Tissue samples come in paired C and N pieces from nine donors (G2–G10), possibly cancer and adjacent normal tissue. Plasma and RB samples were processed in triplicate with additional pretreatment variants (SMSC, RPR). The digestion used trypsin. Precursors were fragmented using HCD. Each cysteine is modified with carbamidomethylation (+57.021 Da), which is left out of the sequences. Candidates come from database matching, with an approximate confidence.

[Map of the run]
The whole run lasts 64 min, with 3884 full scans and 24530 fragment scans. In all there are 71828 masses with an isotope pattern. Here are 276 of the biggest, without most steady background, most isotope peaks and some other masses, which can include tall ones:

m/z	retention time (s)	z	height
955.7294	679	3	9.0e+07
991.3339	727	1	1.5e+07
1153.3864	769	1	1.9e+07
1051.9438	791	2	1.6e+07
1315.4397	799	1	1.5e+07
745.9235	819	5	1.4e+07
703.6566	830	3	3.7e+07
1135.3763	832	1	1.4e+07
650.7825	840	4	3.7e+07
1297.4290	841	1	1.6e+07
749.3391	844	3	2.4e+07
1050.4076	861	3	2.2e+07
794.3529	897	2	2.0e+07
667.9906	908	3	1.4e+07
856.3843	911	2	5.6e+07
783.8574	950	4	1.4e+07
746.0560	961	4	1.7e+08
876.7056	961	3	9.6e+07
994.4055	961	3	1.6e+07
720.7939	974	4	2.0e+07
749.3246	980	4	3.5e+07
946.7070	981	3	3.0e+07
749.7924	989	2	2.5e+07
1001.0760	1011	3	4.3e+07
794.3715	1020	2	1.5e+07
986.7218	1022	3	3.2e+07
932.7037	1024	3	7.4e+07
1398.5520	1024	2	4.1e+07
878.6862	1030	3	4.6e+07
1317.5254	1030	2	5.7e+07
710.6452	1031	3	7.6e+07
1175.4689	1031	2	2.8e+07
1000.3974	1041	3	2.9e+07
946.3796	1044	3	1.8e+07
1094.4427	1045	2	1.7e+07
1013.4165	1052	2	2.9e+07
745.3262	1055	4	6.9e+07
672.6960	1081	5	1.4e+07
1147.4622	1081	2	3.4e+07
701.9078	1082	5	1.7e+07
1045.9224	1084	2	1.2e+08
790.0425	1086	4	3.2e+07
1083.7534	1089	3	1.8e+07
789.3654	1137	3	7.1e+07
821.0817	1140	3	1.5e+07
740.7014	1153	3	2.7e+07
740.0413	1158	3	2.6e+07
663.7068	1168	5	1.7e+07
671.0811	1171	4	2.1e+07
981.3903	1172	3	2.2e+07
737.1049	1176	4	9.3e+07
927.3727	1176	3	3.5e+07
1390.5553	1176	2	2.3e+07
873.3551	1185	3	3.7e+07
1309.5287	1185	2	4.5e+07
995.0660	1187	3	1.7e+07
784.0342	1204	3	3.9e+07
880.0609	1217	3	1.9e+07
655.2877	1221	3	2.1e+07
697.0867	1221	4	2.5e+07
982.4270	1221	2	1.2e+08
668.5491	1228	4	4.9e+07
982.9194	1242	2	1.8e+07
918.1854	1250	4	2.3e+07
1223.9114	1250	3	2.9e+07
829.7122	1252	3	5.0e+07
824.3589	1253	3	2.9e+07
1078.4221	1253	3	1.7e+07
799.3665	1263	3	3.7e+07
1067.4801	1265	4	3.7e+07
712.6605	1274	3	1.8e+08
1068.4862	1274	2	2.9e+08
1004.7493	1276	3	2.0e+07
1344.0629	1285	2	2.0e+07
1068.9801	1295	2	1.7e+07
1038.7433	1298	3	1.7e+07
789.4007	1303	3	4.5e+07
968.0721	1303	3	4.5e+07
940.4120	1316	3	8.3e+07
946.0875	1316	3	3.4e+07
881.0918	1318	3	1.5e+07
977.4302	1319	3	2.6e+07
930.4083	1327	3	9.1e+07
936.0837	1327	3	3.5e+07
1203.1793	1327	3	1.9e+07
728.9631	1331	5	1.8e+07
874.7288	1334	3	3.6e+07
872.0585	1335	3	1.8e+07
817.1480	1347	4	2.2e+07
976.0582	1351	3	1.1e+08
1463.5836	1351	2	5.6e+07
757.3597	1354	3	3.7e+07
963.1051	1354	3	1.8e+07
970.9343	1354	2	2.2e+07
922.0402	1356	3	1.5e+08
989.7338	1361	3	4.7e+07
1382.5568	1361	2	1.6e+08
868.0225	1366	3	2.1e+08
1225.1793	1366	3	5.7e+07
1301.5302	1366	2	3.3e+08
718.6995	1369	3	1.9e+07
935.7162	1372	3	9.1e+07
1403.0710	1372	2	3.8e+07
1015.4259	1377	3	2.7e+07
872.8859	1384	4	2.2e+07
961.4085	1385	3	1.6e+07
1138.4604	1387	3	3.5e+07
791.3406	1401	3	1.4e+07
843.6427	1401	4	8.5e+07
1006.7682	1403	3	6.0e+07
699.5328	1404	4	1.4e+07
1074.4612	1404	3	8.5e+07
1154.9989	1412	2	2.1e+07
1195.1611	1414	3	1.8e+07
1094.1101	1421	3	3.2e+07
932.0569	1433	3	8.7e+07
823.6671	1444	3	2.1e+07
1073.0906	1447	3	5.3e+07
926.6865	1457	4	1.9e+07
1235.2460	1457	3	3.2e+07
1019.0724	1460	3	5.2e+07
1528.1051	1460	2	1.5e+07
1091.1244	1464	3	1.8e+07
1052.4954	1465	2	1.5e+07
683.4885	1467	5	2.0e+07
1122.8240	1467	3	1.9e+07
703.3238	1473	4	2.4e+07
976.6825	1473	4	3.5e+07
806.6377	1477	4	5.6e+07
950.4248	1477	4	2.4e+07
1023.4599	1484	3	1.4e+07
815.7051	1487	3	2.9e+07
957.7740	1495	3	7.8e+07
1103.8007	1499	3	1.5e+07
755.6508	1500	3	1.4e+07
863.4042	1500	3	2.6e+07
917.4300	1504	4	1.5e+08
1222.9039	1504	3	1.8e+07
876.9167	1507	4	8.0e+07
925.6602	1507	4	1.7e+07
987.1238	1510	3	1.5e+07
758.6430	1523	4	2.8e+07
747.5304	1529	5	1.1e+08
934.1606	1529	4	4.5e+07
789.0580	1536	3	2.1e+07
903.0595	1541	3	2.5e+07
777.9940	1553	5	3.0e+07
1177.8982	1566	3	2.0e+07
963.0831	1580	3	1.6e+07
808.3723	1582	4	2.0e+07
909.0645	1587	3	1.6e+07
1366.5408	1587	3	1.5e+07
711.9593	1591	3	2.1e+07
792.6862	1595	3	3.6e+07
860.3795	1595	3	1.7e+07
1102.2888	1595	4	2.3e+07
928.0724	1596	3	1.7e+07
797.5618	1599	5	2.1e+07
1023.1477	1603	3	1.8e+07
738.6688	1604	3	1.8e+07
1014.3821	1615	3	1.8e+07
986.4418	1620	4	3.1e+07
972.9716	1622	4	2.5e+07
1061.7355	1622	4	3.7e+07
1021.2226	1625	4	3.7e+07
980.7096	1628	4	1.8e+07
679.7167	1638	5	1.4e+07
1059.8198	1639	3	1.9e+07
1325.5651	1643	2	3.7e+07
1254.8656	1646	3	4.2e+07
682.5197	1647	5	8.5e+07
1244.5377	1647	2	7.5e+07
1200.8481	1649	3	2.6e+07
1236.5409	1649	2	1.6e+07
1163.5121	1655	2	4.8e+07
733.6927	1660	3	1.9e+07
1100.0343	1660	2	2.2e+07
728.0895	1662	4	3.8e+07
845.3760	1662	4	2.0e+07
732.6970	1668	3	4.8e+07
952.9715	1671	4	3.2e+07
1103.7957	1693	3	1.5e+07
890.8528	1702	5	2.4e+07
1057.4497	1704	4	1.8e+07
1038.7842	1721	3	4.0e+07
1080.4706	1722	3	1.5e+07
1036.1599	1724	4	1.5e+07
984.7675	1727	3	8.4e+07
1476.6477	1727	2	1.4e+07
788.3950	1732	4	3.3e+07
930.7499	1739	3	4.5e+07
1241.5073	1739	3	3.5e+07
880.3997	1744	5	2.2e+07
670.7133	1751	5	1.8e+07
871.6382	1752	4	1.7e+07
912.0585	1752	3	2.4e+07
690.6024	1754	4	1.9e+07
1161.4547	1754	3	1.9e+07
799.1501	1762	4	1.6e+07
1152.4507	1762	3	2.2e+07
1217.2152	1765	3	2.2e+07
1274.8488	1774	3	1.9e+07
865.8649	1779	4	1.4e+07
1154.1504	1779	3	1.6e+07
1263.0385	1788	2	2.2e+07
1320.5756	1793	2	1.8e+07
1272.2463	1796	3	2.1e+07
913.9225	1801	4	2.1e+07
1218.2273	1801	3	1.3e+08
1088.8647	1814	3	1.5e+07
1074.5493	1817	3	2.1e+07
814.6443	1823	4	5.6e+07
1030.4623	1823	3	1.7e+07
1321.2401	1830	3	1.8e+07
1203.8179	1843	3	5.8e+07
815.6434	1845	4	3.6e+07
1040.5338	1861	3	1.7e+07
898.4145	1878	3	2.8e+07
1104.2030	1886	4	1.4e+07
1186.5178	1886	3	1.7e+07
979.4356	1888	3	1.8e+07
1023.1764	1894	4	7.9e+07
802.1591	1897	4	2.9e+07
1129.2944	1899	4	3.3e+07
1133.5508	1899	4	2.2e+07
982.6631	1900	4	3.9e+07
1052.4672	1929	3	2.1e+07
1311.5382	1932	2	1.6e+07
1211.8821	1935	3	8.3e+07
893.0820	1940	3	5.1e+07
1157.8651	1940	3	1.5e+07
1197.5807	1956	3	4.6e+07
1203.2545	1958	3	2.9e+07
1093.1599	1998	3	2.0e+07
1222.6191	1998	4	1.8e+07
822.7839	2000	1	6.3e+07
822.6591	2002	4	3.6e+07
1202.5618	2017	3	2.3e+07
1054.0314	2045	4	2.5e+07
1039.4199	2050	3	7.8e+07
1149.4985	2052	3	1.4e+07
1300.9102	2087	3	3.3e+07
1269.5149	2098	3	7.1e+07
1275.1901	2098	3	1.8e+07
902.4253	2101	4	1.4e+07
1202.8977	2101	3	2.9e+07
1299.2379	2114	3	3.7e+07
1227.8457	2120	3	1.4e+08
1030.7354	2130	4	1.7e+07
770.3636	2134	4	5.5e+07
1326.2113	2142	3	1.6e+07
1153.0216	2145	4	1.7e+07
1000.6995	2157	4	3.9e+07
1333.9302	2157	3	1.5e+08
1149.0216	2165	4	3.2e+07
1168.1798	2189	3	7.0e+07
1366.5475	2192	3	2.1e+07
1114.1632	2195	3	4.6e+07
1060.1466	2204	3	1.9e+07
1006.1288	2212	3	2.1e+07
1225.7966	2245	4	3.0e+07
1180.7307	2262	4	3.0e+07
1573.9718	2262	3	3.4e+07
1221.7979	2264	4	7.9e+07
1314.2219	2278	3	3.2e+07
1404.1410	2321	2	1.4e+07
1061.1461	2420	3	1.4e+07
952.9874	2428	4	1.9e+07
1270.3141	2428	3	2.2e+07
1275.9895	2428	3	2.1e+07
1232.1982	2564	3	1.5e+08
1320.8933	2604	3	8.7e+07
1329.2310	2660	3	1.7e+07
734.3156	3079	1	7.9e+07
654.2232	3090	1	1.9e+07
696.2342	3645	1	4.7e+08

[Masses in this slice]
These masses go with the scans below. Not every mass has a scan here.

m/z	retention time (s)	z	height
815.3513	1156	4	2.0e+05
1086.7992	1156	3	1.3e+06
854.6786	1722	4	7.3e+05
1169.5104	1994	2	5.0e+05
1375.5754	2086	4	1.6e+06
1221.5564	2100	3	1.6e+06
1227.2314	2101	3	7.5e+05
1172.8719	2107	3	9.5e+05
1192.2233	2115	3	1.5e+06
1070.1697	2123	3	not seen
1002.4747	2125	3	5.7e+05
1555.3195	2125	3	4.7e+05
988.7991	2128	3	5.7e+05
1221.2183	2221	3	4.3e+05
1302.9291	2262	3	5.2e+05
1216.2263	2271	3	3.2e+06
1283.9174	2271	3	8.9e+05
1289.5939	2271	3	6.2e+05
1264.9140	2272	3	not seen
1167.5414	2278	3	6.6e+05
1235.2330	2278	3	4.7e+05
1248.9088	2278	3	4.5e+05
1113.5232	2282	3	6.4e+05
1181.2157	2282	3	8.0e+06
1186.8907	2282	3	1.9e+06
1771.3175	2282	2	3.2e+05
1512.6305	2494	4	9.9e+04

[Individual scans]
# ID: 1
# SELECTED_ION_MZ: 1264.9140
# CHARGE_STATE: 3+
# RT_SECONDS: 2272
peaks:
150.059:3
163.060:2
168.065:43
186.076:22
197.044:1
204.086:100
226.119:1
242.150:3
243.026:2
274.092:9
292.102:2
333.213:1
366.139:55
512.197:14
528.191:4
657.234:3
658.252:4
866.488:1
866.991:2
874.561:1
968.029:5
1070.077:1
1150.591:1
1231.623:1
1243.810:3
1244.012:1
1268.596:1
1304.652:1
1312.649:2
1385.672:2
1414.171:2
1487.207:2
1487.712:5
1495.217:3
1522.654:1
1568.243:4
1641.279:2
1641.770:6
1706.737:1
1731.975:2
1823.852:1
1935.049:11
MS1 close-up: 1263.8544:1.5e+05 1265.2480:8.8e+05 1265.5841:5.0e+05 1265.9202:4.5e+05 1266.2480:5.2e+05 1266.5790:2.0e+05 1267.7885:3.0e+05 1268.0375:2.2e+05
Hits:
1) LQLSNGN[Glycan:HexNAc4Hex5Fuc1NeuAc1]MTLTLLSVK with an M+1 precursor (high)
Labelled peaks: 168.065: HexNAc-2H2O oxonium | 186.076: HexNAc-H2O oxonium | 204.086: HexNAc oxonium | 242.150: b2 | 274.092: NeuAc-H2O oxonium | 292.102: NeuAc oxonium | 333.213: y3 | 366.139: HexHexNAc oxonium | 512.197: HexHexNAcFuc oxonium | 528.191: Hex2HexNAc oxonium | 657.234: HexHexNAcNeuAc oxonium | 866.488: Y0²⁺ | 866.991: Y0²⁺ 13C | 874.561: y8 | 968.029: Y1²⁺ | 1150.591: Y3²⁺ | 1231.623: Y4²⁺ | 1312.649: Y5²⁺ | 1731.975: Y0 | 1935.049: Y1

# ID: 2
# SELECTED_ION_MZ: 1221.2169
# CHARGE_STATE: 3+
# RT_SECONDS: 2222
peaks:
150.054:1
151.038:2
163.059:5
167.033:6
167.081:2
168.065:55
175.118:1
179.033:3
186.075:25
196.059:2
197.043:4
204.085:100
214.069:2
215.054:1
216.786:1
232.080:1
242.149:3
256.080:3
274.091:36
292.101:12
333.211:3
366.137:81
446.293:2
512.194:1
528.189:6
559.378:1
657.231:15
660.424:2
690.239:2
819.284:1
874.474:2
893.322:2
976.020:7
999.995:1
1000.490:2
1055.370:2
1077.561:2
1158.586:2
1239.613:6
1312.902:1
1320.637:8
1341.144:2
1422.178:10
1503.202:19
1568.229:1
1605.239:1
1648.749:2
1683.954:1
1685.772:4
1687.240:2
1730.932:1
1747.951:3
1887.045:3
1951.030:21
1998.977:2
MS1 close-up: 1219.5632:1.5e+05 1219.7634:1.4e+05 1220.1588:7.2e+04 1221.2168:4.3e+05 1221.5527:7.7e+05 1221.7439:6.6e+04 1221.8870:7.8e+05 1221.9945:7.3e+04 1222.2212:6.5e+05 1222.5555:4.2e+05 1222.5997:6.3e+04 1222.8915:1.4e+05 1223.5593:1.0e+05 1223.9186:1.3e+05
Hits:
1) LQLSNGNM[Oxidation]TLTLLSVK with an N-glycan of about 1914 Da, composition not settled (high)
Labelled peaks: 168.065: HexNAc-2H2O oxonium | 186.075: HexNAc-H2O oxonium | 204.085: HexNAc oxonium | 242.149: b2 | 274.091: NeuAc-H2O oxonium | 292.101: NeuAc oxonium | 333.211: y3 | 366.137: HexHexNAc oxonium | 446.293: y4 | 528.189: Hex2HexNAc oxonium | 559.378: y5 | 657.231: HexHexNAcNeuAc oxonium | 660.424: y6 | 874.474: Y0²⁺ | 976.020: Y1²⁺ | 1077.561: Y2²⁺ | 1158.586: Y3²⁺ | 1239.613: Y4²⁺ | 1320.637: Y5²⁺ | 1747.951: Y0 | 1951.030: Y1

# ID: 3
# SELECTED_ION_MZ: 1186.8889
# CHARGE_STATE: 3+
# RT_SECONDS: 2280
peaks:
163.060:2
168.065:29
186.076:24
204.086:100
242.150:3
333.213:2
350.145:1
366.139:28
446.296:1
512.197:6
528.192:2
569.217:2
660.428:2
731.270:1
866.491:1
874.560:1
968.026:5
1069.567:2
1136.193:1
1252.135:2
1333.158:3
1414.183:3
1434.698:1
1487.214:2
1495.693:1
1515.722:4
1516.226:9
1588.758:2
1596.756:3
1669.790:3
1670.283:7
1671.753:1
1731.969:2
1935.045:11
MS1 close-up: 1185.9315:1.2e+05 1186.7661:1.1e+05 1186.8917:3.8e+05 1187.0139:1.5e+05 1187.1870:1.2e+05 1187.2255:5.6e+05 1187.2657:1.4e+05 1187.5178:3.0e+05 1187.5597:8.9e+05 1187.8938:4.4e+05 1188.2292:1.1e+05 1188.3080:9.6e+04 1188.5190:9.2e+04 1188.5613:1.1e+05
Hits:
1) LQLSNGNMTLTLLSVK carrying about 1826 Da of N-glycan of unsettled composition, taking the precursor as the M+1 isotope peak (high)
Labelled peaks: 168.065: HexNAc-2H2O oxonium | 186.076: HexNAc-H2O oxonium | 204.086: HexNAc oxonium | 242.150: b2 | 333.213: y3 | 366.139: HexHexNAc oxonium | 446.296: y4 | 528.192: Hex2HexNAc oxonium | 660.428: y6 | 866.491: Y0²⁺ | 874.560: y8 | 968.026: Y1²⁺ | 1069.567: Y2²⁺ | 1731.969: Y0 | 1935.045: Y1

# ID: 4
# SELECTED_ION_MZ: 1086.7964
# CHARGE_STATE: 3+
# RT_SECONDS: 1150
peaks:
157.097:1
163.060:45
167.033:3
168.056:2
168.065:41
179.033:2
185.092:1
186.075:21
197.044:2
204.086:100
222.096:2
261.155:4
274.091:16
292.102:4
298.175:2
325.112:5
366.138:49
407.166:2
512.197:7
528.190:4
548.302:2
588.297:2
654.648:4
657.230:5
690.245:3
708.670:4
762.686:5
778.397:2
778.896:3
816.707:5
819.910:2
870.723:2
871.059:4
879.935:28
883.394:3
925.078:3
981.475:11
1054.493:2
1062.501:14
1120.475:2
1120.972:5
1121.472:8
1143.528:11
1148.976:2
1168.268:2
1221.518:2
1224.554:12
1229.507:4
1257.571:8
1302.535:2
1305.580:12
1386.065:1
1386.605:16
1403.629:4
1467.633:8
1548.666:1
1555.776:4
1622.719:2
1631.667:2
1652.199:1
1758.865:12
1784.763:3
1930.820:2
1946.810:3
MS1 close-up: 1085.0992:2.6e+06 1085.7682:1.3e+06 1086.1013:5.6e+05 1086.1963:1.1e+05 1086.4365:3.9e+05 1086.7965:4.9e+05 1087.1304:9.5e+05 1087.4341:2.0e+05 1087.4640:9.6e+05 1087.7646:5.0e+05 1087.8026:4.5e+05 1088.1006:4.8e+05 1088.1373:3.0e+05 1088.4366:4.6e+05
Hits:
1) SPIVTHCNVSTVNK, glycosylated (about 1703 Da of glycan, composition uncertain) (high)
Labelled peaks: 157.097: a2 | 168.065: HexNAc-2H2O oxonium | 185.092: b2 | 186.075: HexNAc-H2O oxonium | 204.086: HexNAc oxonium | 261.155: y2 | 298.175: b3 | 366.138: HexHexNAc oxonium | 528.190: Hex2HexNAc oxonium | 548.302: y5 | 654.648: Y2³⁺ | 708.670: Y3³⁺ | 762.686: Y4³⁺ | 778.397: Y0²⁺ | 778.896: Y0²⁺ 13C | 816.707: Y5³⁺ | 879.935: Y1²⁺ | 981.475: Y2²⁺ | 1062.501: Y3²⁺ | 1143.528: Y4²⁺ | 1224.554: Y5²⁺ | 1555.776: Y0 | 1758.865: Y1

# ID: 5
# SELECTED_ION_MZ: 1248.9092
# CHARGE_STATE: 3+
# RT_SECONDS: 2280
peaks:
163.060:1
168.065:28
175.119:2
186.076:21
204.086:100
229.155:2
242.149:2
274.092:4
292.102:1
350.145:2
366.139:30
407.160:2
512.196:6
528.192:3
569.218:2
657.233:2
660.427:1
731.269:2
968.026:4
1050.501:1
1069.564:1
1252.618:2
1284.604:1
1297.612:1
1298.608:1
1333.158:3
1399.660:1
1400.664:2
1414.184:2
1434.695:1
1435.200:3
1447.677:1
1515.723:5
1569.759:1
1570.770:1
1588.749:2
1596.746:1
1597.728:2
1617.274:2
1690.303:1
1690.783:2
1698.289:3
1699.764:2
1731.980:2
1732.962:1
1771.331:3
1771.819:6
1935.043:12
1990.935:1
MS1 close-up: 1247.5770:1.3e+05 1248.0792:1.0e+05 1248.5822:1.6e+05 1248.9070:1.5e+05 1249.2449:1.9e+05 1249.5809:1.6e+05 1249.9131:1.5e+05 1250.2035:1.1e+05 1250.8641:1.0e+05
Hits: no peptide assigned

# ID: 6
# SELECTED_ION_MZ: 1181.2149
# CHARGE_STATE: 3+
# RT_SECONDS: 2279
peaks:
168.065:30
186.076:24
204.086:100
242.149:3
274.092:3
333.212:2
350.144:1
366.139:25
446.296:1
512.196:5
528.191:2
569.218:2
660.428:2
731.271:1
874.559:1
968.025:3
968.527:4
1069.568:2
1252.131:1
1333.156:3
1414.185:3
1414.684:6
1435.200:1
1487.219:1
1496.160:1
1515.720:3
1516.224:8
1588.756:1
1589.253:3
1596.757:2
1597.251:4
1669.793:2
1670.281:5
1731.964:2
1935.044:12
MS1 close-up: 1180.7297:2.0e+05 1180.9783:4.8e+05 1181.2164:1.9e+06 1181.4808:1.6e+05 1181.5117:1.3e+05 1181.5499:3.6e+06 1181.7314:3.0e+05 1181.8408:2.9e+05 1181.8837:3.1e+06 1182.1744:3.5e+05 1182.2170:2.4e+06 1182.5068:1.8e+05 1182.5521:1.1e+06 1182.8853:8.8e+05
Hits:
1) LQLSNGN[Glycan:HexNAc5Hex4Fuc1]MTLTLLSVK (high)
Labelled peaks: 168.065: HexNAc-2H2O oxonium | 186.076: HexNAc-H2O oxonium | 204.086: HexNAc oxonium | 242.149: b2 | 333.212: y3 | 366.139: HexHexNAc oxonium | 446.296: y4 | 512.196: HexHexNAcFuc oxonium | 528.191: Hex2HexNAc oxonium | 660.428: y6 | 874.559: y8 | 968.025: Y1²⁺ | 968.527: Y1²⁺ 13C | 1069.568: Y2²⁺ | 1731.964: Y0 | 1935.044: Y1

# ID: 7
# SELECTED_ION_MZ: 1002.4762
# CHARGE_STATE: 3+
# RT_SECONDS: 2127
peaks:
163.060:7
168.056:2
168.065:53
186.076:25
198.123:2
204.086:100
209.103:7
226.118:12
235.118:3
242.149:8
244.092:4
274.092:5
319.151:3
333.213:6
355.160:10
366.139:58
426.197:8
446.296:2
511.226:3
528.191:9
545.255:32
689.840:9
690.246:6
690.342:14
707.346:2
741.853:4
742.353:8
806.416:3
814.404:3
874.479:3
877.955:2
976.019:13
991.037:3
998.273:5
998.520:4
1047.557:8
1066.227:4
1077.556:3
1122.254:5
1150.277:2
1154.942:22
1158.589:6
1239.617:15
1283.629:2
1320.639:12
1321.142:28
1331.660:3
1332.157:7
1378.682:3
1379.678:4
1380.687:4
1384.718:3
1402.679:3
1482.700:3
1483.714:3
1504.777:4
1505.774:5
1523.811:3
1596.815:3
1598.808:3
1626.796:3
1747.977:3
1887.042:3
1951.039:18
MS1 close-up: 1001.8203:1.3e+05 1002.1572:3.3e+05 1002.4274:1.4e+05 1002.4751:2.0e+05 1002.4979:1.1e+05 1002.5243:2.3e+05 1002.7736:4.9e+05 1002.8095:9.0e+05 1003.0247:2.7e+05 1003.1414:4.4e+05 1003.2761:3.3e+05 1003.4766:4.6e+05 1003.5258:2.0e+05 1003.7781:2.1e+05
Hits:
1) LQLSNGNM[Oxidation]TLTLLSVK carrying about 1257 Da of N-glycan of unsettled composition (high)
Labelled peaks: 168.065: HexNAc-2H2O oxonium | 186.076: HexNAc-H2O oxonium | 204.086: HexNAc oxonium | 242.149: b2 | 333.213: y3 | 366.139: HexHexNAc oxonium | 446.296: y4 | 528.191: Hex2HexNAc oxonium | 874.479: Y0²⁺ | 976.019: Y1²⁺ | 1077.556: Y2²⁺ | 1158.589: Y3²⁺ | 1239.617: Y4²⁺ | 1320.639: Y5²⁺ | 1321.142: Y5²⁺ 13C | 1747.977: Y0 | 1951.039: Y1

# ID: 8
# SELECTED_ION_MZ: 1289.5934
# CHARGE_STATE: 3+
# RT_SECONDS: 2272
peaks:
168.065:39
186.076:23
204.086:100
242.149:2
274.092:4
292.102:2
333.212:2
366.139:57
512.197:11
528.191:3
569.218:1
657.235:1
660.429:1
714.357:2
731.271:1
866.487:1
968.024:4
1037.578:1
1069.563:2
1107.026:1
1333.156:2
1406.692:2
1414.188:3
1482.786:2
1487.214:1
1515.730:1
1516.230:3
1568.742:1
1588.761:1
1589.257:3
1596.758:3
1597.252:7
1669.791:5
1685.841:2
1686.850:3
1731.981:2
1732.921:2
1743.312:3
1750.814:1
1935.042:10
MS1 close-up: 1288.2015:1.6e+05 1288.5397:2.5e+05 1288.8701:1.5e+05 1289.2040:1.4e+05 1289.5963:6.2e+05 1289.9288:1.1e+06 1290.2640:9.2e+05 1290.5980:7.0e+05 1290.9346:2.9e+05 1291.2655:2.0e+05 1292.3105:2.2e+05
Hits:
1) LQLSNGNMTLTLLSVK plus an N-glycan near 2134 Da; its composition is open, taking the precursor as the M+1 isotope peak (high)
Labelled peaks: 168.065: HexNAc-2H2O oxonium | 186.076: HexNAc-H2O oxonium | 204.086: HexNAc oxonium | 242.149: b2 | 333.212: y3 | 366.139: HexHexNAc oxonium | 512.197: HexHexNAcFuc oxonium | 528.191: Hex2HexNAc oxonium | 660.429: y6 | 866.487: Y0²⁺ | 968.024: Y1²⁺ | 1069.563: Y2²⁺ | 1731.981: Y0 | 1935.042: Y1

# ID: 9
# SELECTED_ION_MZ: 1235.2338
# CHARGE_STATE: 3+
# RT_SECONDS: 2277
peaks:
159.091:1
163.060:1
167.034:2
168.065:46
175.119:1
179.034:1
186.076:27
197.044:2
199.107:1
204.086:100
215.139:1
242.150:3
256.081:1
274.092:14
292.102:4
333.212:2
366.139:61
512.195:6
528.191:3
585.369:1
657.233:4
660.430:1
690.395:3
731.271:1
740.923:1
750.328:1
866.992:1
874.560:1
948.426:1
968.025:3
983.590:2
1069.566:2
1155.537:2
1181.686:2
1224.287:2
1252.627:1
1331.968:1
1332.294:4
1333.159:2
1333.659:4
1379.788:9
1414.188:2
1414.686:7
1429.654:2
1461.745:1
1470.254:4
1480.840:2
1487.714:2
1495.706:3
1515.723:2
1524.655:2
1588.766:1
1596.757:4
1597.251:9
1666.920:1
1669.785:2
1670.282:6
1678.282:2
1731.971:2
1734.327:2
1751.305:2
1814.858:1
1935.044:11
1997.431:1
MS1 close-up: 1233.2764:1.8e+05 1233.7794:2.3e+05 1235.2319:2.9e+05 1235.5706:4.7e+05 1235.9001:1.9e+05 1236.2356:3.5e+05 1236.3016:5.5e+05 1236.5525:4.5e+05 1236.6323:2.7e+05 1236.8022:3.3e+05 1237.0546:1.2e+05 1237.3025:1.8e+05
Hits:
1) LQLSNGNMTLTLLSVK carrying about 1972 Da of N-glycan of unsettled composition (high)
Labelled peaks: 168.065: HexNAc-2H2O oxonium | 186.076: HexNAc-H2O oxonium | 204.086: HexNAc oxonium | 215.139: y4-NH3²⁺ | 242.150: b2 | 333.212: y3 | 366.139: HexHexNAc oxonium | 512.195: HexHexNAcFuc oxonium | 528.191: Hex2HexNAc oxonium | 660.430: y6 | 874.560: y8 | 968.025: Y1²⁺ | 1069.566: Y2²⁺ | 1731.971: Y0 | 1935.044: Y1

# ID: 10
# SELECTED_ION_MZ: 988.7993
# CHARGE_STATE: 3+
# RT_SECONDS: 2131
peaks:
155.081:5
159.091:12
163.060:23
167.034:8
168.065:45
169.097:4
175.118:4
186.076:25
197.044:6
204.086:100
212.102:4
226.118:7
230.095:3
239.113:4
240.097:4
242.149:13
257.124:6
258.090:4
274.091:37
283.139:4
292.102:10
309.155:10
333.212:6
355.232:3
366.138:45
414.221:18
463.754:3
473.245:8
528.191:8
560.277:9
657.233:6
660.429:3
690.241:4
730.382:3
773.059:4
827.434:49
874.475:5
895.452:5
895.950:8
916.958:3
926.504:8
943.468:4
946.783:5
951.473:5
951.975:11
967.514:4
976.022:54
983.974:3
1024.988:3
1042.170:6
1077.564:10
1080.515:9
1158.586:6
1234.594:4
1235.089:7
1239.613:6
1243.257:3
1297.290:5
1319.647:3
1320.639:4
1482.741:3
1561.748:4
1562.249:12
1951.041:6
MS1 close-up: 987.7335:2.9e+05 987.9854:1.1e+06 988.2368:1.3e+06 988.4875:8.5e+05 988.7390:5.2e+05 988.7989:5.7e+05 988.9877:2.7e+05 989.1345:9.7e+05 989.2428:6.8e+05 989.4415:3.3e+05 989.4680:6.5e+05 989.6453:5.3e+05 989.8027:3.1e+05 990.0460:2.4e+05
Hits:
1) LQLSNGNM[Oxidation]TLTLLSVK plus an N-glycan near 1216 Da; its composition is open (high)
Labelled peaks: 168.065: HexNAc-2H2O oxonium | 186.076: HexNAc-H2O oxonium | 204.086: HexNAc oxonium | 242.149: b2 | 333.212: y3 | 355.232: b3 | 366.138: HexHexNAc oxonium | 528.191: Hex2HexNAc oxonium | 660.429: y6 | 874.475: Y0²⁺ | 976.022: Y1²⁺ | 1077.564: Y2²⁺ | 1158.586: Y3²⁺ | 1239.613: Y4²⁺ | 1320.639: Y5²⁺ | 1951.041: Y1

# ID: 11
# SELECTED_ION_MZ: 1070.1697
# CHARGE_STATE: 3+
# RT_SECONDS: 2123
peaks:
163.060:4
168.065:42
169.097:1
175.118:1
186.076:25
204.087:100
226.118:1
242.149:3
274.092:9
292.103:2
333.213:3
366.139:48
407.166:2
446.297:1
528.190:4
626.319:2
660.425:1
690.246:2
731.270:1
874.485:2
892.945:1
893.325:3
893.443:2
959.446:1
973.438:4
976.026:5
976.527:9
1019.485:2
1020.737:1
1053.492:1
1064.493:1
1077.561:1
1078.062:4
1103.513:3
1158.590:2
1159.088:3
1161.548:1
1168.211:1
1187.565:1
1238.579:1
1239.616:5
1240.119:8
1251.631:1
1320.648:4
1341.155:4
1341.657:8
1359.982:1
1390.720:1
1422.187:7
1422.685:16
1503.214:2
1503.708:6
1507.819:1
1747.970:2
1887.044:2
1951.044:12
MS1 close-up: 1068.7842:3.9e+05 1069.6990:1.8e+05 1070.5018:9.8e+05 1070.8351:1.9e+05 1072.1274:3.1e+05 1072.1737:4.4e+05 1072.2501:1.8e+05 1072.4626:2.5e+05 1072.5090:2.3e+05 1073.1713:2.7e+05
Hits:
1) LQLSNGNM[Oxidation]TLTLLSVK with an N-glycan of about 1461 Da, composition not settled (high)
Labelled peaks: 168.065: HexNAc-2H2O oxonium | 186.076: HexNAc-H2O oxonium | 204.087: HexNAc oxonium | 242.149: b2 | 333.213: y3 | 366.139: HexHexNAc oxonium | 446.297: y4 | 528.190: Hex2HexNAc oxonium | 660.425: y6 | 874.485: Y0²⁺ | 976.026: Y1²⁺ | 976.527: Y1²⁺ 13C | 1077.561: Y2²⁺ | 1158.590: Y3²⁺ | 1159.088: Y3²⁺ 13C | 1239.616: Y4²⁺ | 1240.119: Y4²⁺ 13C | 1320.648: Y5²⁺ | 1747.970: Y0 | 1951.044: Y1

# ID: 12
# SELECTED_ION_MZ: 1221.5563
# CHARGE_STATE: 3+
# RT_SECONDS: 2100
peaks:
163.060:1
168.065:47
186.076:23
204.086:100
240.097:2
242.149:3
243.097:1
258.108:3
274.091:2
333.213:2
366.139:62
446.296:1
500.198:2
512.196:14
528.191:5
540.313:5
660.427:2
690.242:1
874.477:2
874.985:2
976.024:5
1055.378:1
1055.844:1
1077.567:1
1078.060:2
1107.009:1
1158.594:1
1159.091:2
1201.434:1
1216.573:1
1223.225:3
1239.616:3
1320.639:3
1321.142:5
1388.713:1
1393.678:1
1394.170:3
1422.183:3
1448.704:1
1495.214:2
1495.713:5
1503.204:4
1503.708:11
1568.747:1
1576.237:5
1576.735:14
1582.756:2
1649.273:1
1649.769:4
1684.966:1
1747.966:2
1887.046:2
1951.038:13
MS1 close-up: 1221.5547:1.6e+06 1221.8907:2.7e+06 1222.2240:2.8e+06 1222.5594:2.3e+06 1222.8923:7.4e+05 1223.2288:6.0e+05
Hits:
1) LQLSNGNM[Oxidation]TLTLLSVK carrying about 1915 Da of N-glycan of unsettled composition (high)
Labelled peaks: 168.065: HexNAc-2H2O oxonium | 186.076: HexNAc-H2O oxonium | 204.086: HexNAc oxonium | 242.149: b2 | 333.213: y3 | 366.139: HexHexNAc oxonium | 446.296: y4 | 512.196: HexHexNAcFuc oxonium | 528.191: Hex2HexNAc oxonium | 660.427: y6 | 874.477: Y0²⁺ | 874.985: Y0²⁺ 13C | 976.024: Y1²⁺ | 1077.567: Y2²⁺ | 1078.060: Y2²⁺ 13C | 1158.594: Y3²⁺ | 1159.091: Y3²⁺ 13C | 1239.616: Y4²⁺ | 1320.639: Y5²⁺ | 1321.142: Y5²⁺ 13C | 1747.966: Y0 | 1951.038: Y1

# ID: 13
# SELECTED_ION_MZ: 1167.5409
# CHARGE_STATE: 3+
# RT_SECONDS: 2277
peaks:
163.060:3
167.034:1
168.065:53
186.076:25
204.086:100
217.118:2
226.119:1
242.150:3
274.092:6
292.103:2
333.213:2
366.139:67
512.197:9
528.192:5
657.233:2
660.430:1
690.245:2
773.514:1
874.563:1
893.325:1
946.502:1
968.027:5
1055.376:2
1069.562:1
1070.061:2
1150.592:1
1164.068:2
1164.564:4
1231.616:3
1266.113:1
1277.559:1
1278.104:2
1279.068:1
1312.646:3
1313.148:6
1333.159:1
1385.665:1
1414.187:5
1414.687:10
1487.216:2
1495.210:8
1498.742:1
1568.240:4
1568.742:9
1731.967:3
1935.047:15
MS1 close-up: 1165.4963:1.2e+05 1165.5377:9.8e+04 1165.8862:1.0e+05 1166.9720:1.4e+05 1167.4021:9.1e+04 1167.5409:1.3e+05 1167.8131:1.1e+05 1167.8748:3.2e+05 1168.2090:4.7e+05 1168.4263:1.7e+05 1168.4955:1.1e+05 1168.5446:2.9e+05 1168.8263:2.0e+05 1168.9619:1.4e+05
Hits:
1) LQLSNGNMTLTLLSVK carrying about 1769 Da of N-glycan of unsettled composition (high)
Labelled peaks: 168.065: HexNAc-2H2O oxonium | 186.076: HexNAc-H2O oxonium | 204.086: HexNAc oxonium | 242.150: b2 | 333.213: y3 | 366.139: HexHexNAc oxonium | 512.197: HexHexNAcFuc oxonium | 528.192: Hex2HexNAc oxonium | 660.430: y6 | 773.514: y7 | 874.563: y8 | 968.027: Y1²⁺ | 1069.562: Y2²⁺ | 1070.061: Y2²⁺ 13C | 1150.592: Y3²⁺ | 1231.616: Y4²⁺ | 1312.646: Y5²⁺ | 1313.148: Y5²⁺ 13C | 1731.967: Y0 | 1935.047: Y1

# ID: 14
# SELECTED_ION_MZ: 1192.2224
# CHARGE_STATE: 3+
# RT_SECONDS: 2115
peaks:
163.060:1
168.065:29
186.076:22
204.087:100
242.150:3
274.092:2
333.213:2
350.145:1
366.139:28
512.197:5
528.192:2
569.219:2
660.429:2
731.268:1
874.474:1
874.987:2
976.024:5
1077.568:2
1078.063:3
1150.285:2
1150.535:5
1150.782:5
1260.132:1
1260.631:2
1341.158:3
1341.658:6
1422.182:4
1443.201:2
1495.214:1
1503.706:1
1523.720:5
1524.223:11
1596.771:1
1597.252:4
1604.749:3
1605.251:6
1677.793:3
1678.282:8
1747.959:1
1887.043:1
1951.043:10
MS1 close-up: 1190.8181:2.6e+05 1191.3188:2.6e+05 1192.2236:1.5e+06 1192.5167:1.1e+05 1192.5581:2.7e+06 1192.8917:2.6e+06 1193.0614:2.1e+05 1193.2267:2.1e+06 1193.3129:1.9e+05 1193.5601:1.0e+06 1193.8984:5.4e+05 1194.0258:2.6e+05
Hits:
1) LQLSNGNM[Oxidation]TLTLLSVK with an N-glycan of about 1826 Da, composition not settled, taking the precursor as the M+1 isotope peak (high)
Labelled peaks: 168.065: HexNAc-2H2O oxonium | 186.076: HexNAc-H2O oxonium | 204.087: HexNAc oxonium | 242.150: b2 | 333.213: y3 | 366.139: HexHexNAc oxonium | 528.192: Hex2HexNAc oxonium | 660.429: y6 | 874.474: Y0²⁺ | 976.024: Y1²⁺ | 1077.568: Y2²⁺ | 1078.063: Y2²⁺ 13C | 1747.959: Y0 | 1951.043: Y1

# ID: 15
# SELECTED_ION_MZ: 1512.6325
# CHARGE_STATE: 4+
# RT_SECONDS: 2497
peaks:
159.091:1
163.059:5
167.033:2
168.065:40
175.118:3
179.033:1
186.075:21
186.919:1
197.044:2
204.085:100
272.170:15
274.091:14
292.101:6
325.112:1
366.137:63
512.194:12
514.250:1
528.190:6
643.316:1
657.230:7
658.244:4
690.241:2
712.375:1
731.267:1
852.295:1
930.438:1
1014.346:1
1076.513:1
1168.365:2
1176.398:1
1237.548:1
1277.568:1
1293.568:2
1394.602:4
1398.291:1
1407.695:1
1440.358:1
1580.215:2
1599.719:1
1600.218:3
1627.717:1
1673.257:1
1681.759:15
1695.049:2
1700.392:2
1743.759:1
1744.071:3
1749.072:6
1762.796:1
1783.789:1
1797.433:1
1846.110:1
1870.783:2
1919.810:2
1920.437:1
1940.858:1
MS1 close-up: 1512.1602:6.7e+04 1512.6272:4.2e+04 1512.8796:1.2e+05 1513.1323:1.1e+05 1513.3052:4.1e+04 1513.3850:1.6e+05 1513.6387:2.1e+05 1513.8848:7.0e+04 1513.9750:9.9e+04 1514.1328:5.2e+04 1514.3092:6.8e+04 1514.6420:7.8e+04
Hits:
1) LLDGDLTSDPSYFQNVTGCSNYYNFLR with an N-glycan of about 2887 Da, composition not settled, taking the precursor as the M+1 isotope peak (high)
Labelled peaks: 168.065: HexNAc-2H2O oxonium | 175.118: y1 | 186.075: HexNAc-H2O oxonium | 204.085: HexNAc oxonium | 274.091: NeuAc-H2O oxonium | 292.101: NeuAc oxonium | 366.137: HexHexNAc oxonium | 512.194: HexHexNAcFuc oxonium | 514.250: b5 | 528.190: Hex2HexNAc oxonium | 657.230: HexHexNAcNeuAc oxonium | 712.375: y5 | 930.438: b9 | 1076.513: y8 | 1277.568: b12 | 1293.568: y10 | 1394.602: y11 | 1580.215: Y0²⁺ | 1681.759: Y1²⁺

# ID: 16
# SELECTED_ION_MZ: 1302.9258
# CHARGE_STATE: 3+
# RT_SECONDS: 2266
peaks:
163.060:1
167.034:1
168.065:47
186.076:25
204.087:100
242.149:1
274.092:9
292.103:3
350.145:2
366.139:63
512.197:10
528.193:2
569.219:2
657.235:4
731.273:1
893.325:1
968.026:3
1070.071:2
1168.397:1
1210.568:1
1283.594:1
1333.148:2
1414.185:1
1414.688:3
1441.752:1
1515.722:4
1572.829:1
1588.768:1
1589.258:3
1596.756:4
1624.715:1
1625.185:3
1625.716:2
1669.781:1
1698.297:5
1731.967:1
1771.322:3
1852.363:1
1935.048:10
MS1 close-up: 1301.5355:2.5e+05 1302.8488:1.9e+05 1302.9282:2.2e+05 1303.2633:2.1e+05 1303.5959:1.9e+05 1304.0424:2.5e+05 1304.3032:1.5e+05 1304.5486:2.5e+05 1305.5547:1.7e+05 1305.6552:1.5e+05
Hits: unidentified

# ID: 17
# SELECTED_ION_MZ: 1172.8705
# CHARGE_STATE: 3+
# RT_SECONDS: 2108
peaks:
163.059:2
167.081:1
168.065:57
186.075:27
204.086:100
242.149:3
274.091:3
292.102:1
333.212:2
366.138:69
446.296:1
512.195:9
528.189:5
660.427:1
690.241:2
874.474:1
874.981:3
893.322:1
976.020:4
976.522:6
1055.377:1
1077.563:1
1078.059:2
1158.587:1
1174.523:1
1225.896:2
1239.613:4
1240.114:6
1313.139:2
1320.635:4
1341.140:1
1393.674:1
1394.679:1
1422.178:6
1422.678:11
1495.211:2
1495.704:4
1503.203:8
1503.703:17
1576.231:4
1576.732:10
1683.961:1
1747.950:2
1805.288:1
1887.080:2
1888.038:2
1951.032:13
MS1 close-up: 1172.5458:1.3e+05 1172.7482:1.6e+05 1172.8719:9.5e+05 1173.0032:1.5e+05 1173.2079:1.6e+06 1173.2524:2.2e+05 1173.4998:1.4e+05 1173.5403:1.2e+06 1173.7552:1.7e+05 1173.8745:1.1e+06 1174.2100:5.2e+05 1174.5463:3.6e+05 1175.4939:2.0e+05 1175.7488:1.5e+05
Hits:
1) LQLSNGNM[Oxidation]TLTLLSVK, glycosylated (about 1769 Da of glycan, composition uncertain) (high)
Labelled peaks: 168.065: HexNAc-2H2O oxonium | 186.075: HexNAc-H2O oxonium | 204.086: HexNAc oxonium | 242.149: b2 | 333.212: y3 | 366.138: HexHexNAc oxonium | 446.296: y4 | 512.195: HexHexNAcFuc oxonium | 528.189: Hex2HexNAc oxonium | 660.427: y6 | 874.474: Y0²⁺ | 874.981: Y0²⁺ 13C | 976.020: Y1²⁺ | 976.522: Y1²⁺ 13C | 1077.563: Y2²⁺ | 1078.059: Y2²⁺ 13C | 1158.587: Y3²⁺ | 1239.613: Y4²⁺ | 1240.114: Y4²⁺ 13C | 1320.635: Y5²⁺ | 1747.950: Y0 | 1951.032: Y1

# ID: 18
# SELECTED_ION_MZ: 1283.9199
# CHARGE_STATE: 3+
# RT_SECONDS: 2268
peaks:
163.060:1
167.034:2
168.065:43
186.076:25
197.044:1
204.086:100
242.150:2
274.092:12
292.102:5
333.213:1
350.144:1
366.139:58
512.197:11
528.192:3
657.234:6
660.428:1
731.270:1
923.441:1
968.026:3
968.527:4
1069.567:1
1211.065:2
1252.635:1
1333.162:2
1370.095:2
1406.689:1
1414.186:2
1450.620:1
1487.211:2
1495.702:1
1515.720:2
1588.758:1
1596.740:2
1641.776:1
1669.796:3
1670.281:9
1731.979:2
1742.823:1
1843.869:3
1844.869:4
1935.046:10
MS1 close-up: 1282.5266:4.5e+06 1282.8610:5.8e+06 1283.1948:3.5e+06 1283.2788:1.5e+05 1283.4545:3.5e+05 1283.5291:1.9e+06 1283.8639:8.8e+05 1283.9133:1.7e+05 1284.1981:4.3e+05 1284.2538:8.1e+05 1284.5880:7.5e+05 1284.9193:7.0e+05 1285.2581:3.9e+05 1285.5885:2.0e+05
Hits:
1) LQLSNGNMTLTLLSVK plus an N-glycan near 2118 Da; its composition is open (high)
Labelled peaks: 168.065: HexNAc-2H2O oxonium | 186.076: HexNAc-H2O oxonium | 204.086: HexNAc oxonium | 242.150: b2 | 333.213: y3 | 366.139: HexHexNAc oxonium | 512.197: HexHexNAcFuc oxonium | 528.192: Hex2HexNAc oxonium | 660.428: y6 | 968.026: Y1²⁺ | 968.527: Y1²⁺ 13C | 1069.567: Y2²⁺ | 1731.979: Y0 | 1935.046: Y1

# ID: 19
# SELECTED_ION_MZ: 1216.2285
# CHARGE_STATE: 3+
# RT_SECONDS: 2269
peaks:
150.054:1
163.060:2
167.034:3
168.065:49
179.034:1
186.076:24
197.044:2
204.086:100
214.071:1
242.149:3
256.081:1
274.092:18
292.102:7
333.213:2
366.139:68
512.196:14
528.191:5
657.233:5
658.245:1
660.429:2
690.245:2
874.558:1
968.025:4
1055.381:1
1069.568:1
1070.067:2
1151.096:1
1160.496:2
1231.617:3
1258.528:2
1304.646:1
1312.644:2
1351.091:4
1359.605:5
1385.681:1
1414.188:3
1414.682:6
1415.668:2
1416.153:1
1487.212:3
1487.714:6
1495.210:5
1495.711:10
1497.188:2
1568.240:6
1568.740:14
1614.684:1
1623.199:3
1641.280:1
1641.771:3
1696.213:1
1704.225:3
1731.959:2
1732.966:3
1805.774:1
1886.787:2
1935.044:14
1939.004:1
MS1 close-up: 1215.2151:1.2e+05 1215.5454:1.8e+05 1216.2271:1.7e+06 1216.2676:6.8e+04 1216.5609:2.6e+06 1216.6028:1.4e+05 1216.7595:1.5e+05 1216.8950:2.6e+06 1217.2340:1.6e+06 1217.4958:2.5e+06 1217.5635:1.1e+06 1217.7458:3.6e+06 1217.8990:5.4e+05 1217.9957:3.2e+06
Hits:
1) LQLSNGNMTLTLLSVK plus an N-glycan near 1915 Da; its composition is open (high)
Labelled peaks: 168.065: HexNAc-2H2O oxonium | 186.076: HexNAc-H2O oxonium | 204.086: HexNAc oxonium | 242.149: b2 | 333.213: y3 | 366.139: HexHexNAc oxonium | 512.196: HexHexNAcFuc oxonium | 528.191: Hex2HexNAc oxonium | 660.429: y6 | 874.558: y8 | 968.025: Y1²⁺ | 1069.568: Y2²⁺ | 1070.067: Y2²⁺ 13C | 1231.617: Y4²⁺ | 1312.644: Y5²⁺ | 1731.959: Y0 | 1732.966: Y0 13C | 1935.044: Y1

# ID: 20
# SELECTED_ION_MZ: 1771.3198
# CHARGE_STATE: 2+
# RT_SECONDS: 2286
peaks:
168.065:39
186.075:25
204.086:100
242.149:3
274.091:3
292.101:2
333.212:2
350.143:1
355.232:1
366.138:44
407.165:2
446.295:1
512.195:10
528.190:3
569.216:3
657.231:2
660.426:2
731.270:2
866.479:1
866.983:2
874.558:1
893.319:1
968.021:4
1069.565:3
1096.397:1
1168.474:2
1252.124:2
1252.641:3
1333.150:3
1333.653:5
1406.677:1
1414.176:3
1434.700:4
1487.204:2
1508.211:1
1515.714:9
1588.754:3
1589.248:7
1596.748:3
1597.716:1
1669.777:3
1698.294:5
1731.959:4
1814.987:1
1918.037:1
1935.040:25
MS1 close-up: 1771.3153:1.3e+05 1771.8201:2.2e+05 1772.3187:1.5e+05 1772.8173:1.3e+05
Hits:
1) LQLSNGNMTLTLLSVK plus an N-glycan near 1810 Da; its composition is open (high)
Labelled peaks: 168.065: HexNAc-2H2O oxonium | 186.075: HexNAc-H2O oxonium | 204.086: HexNAc oxonium | 242.149: b2 | 333.212: y3 | 355.232: b3 | 366.138: HexHexNAc oxonium | 446.295: y4 | 512.195: HexHexNAcFuc oxonium | 528.190: Hex2HexNAc oxonium | 660.426: y6 | 866.479: Y0²⁺ | 866.983: Y0²⁺ 13C | 874.558: y8 | 968.021: Y1²⁺ | 1069.565: Y2²⁺ | 1731.959: Y0 | 1935.040: Y1

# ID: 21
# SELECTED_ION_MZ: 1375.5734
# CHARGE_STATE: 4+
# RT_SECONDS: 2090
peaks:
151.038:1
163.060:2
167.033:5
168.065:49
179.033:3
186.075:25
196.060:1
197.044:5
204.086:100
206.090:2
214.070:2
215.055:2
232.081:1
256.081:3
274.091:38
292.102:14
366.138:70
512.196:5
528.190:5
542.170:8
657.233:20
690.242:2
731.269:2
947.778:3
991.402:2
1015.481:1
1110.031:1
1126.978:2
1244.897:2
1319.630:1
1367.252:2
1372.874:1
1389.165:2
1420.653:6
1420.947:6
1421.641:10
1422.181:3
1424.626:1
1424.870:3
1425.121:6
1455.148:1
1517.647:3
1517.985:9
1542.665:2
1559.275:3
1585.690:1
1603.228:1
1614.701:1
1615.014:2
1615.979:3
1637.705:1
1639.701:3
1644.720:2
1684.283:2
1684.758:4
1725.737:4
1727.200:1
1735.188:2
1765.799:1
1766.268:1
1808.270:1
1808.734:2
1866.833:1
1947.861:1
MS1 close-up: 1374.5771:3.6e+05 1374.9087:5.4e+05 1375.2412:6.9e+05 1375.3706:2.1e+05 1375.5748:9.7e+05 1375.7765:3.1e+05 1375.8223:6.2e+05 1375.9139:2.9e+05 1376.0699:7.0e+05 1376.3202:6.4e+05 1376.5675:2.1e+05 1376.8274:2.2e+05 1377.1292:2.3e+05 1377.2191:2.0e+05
Hits: not identified

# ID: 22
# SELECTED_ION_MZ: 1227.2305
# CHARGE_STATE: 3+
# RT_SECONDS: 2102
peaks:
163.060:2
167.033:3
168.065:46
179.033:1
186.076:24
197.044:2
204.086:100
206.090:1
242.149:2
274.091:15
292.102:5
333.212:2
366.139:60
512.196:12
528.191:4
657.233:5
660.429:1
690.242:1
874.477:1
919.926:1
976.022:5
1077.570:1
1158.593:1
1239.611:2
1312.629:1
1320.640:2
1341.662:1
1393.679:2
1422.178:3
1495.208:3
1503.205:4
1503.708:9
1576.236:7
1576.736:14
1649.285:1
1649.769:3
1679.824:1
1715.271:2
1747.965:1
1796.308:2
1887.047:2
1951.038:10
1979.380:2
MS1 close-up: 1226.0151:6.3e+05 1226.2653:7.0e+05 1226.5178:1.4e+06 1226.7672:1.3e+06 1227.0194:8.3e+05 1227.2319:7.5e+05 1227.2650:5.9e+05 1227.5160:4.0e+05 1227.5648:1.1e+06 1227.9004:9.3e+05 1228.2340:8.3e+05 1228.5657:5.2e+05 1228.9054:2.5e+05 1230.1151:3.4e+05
Hits:
1) LQLSNGNM[Oxidation]TLTLLSVK carrying about 1931 Da of N-glycan of unsettled composition, taking the precursor as the M+1 isotope peak (high)
Labelled peaks: 168.065: HexNAc-2H2O oxonium | 186.076: HexNAc-H2O oxonium | 204.086: HexNAc oxonium | 242.149: b2 | 333.212: y3 | 366.139: HexHexNAc oxonium | 512.196: HexHexNAcFuc oxonium | 528.191: Hex2HexNAc oxonium | 660.429: y6 | 874.477: Y0²⁺ | 976.022: Y1²⁺ | 1077.570: Y2²⁺ | 1158.593: Y3²⁺ | 1239.611: Y4²⁺ | 1320.640: Y5²⁺ | 1747.965: Y0 | 1951.038: Y1

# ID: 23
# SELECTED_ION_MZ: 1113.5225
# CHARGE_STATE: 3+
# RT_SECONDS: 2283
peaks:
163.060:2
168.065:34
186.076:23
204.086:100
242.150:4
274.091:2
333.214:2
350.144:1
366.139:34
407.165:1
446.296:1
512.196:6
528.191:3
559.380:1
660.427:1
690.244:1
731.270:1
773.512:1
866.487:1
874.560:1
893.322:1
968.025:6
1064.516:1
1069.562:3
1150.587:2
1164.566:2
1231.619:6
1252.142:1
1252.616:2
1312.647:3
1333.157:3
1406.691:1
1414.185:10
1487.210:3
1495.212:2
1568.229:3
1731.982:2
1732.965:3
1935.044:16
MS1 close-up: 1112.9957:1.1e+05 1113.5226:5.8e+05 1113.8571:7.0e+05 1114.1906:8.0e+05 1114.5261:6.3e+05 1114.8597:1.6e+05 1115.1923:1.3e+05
Hits:
1) LQLSNGN[Glycan:HexNAc4Hex4Fuc1]MTLTLLSVK (high)
Labelled peaks: 168.065: HexNAc-2H2O oxonium | 186.076: HexNAc-H2O oxonium | 204.086: HexNAc oxonium | 242.150: b2 | 333.214: y3 | 366.139: HexHexNAc oxonium | 446.296: y4 | 512.196: HexHexNAcFuc oxonium | 528.191: Hex2HexNAc oxonium | 559.380: y5 | 660.427: y6 | 773.512: y7 | 866.487: Y0²⁺ | 874.560: y8 | 968.025: Y1²⁺ | 1069.562: Y2²⁺ | 1150.587: Y3²⁺ | 1231.619: Y4²⁺ | 1312.647: Y5²⁺ | 1935.044: Y1

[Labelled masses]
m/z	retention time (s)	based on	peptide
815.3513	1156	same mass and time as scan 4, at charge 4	SPIVTHCNVSTVNK, glycosylated (about 1703 Da of glycan, composition uncertain)
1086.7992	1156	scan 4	SPIVTHCNVSTVNK plus an N-glycan near 1703 Da; its composition is open
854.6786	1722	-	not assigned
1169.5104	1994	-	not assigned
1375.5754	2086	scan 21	not assigned
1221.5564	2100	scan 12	LQLSNGNM[Oxidation]TLTLLSVK carrying about 1915 Da of N-glycan of unsettled composition
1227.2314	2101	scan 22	LQLSNGNM[Oxidation]TLTLLSVK plus an N-glycan near 1931 Da; its composition is open, taking the precursor as the M+1 isotope peak
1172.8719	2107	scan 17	LQLSNGNM[Oxidation]TLTLLSVK, glycosylated (about 1769 Da of glycan, composition uncertain)
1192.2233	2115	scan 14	LQLSNGNM[Oxidation]TLTLLSVK with an N-glycan of about 1826 Da, composition not settled, taking the precursor as the M+1 isotope peak
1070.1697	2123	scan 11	LQLSNGNM[Oxidation]TLTLLSVK, glycosylated (about 1461 Da of glycan, composition uncertain)
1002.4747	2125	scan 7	LQLSNGNM[Oxidation]TLTLLSVK plus an N-glycan near 1257 Da; its composition is open
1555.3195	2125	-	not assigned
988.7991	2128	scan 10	LQLSNGNM[Oxidation]TLTLLSVK plus an N-glycan near 1216 Da; its composition is open
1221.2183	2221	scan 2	LQLSNGNM[Oxidation]TLTLLSVK, glycosylated (about 1914 Da of glycan, composition uncertain)
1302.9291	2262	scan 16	not assigned
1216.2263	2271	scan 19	LQLSNGNMTLTLLSVK, glycosylated (about 1915 Da of glycan, composition uncertain)
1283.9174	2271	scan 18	LQLSNGNMTLTLLSVK with an N-glycan of about 2118 Da, composition not settled
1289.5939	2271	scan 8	LQLSNGNMTLTLLSVK plus an N-glycan near 2134 Da; its composition is open, taking the precursor as the M+1 isotope peak
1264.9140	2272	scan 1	LQLSNGN[Glycan:HexNAc4Hex5Fuc1NeuAc1]MTLTLLSVK with an M+1 precursor
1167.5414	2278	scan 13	LQLSNGNMTLTLLSVK carrying about 1769 Da of N-glycan of unsettled composition
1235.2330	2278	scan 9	LQLSNGNMTLTLLSVK carrying about 1972 Da of N-glycan of unsettled composition
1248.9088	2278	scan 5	not assigned
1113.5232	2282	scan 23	LQLSNGN[Glycan:HexNAc4Hex4Fuc1]MTLTLLSVK
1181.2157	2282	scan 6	LQLSNGN[Glycan:HexNAc5Hex4Fuc1]MTLTLLSVK
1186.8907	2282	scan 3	LQLSNGNMTLTLLSVK with an N-glycan of about 1826 Da, composition not settled, taking the precursor as the M+1 isotope peak
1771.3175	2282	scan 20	LQLSNGNMTLTLLSVK plus an N-glycan near 1810 Da; its composition is open
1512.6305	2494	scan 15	LLDGDLTSDPSYFQNVTGCSNYYNFLR with an N-glycan of about 2887 Da, composition not settled, taking the precursor as the M+1 isotope peak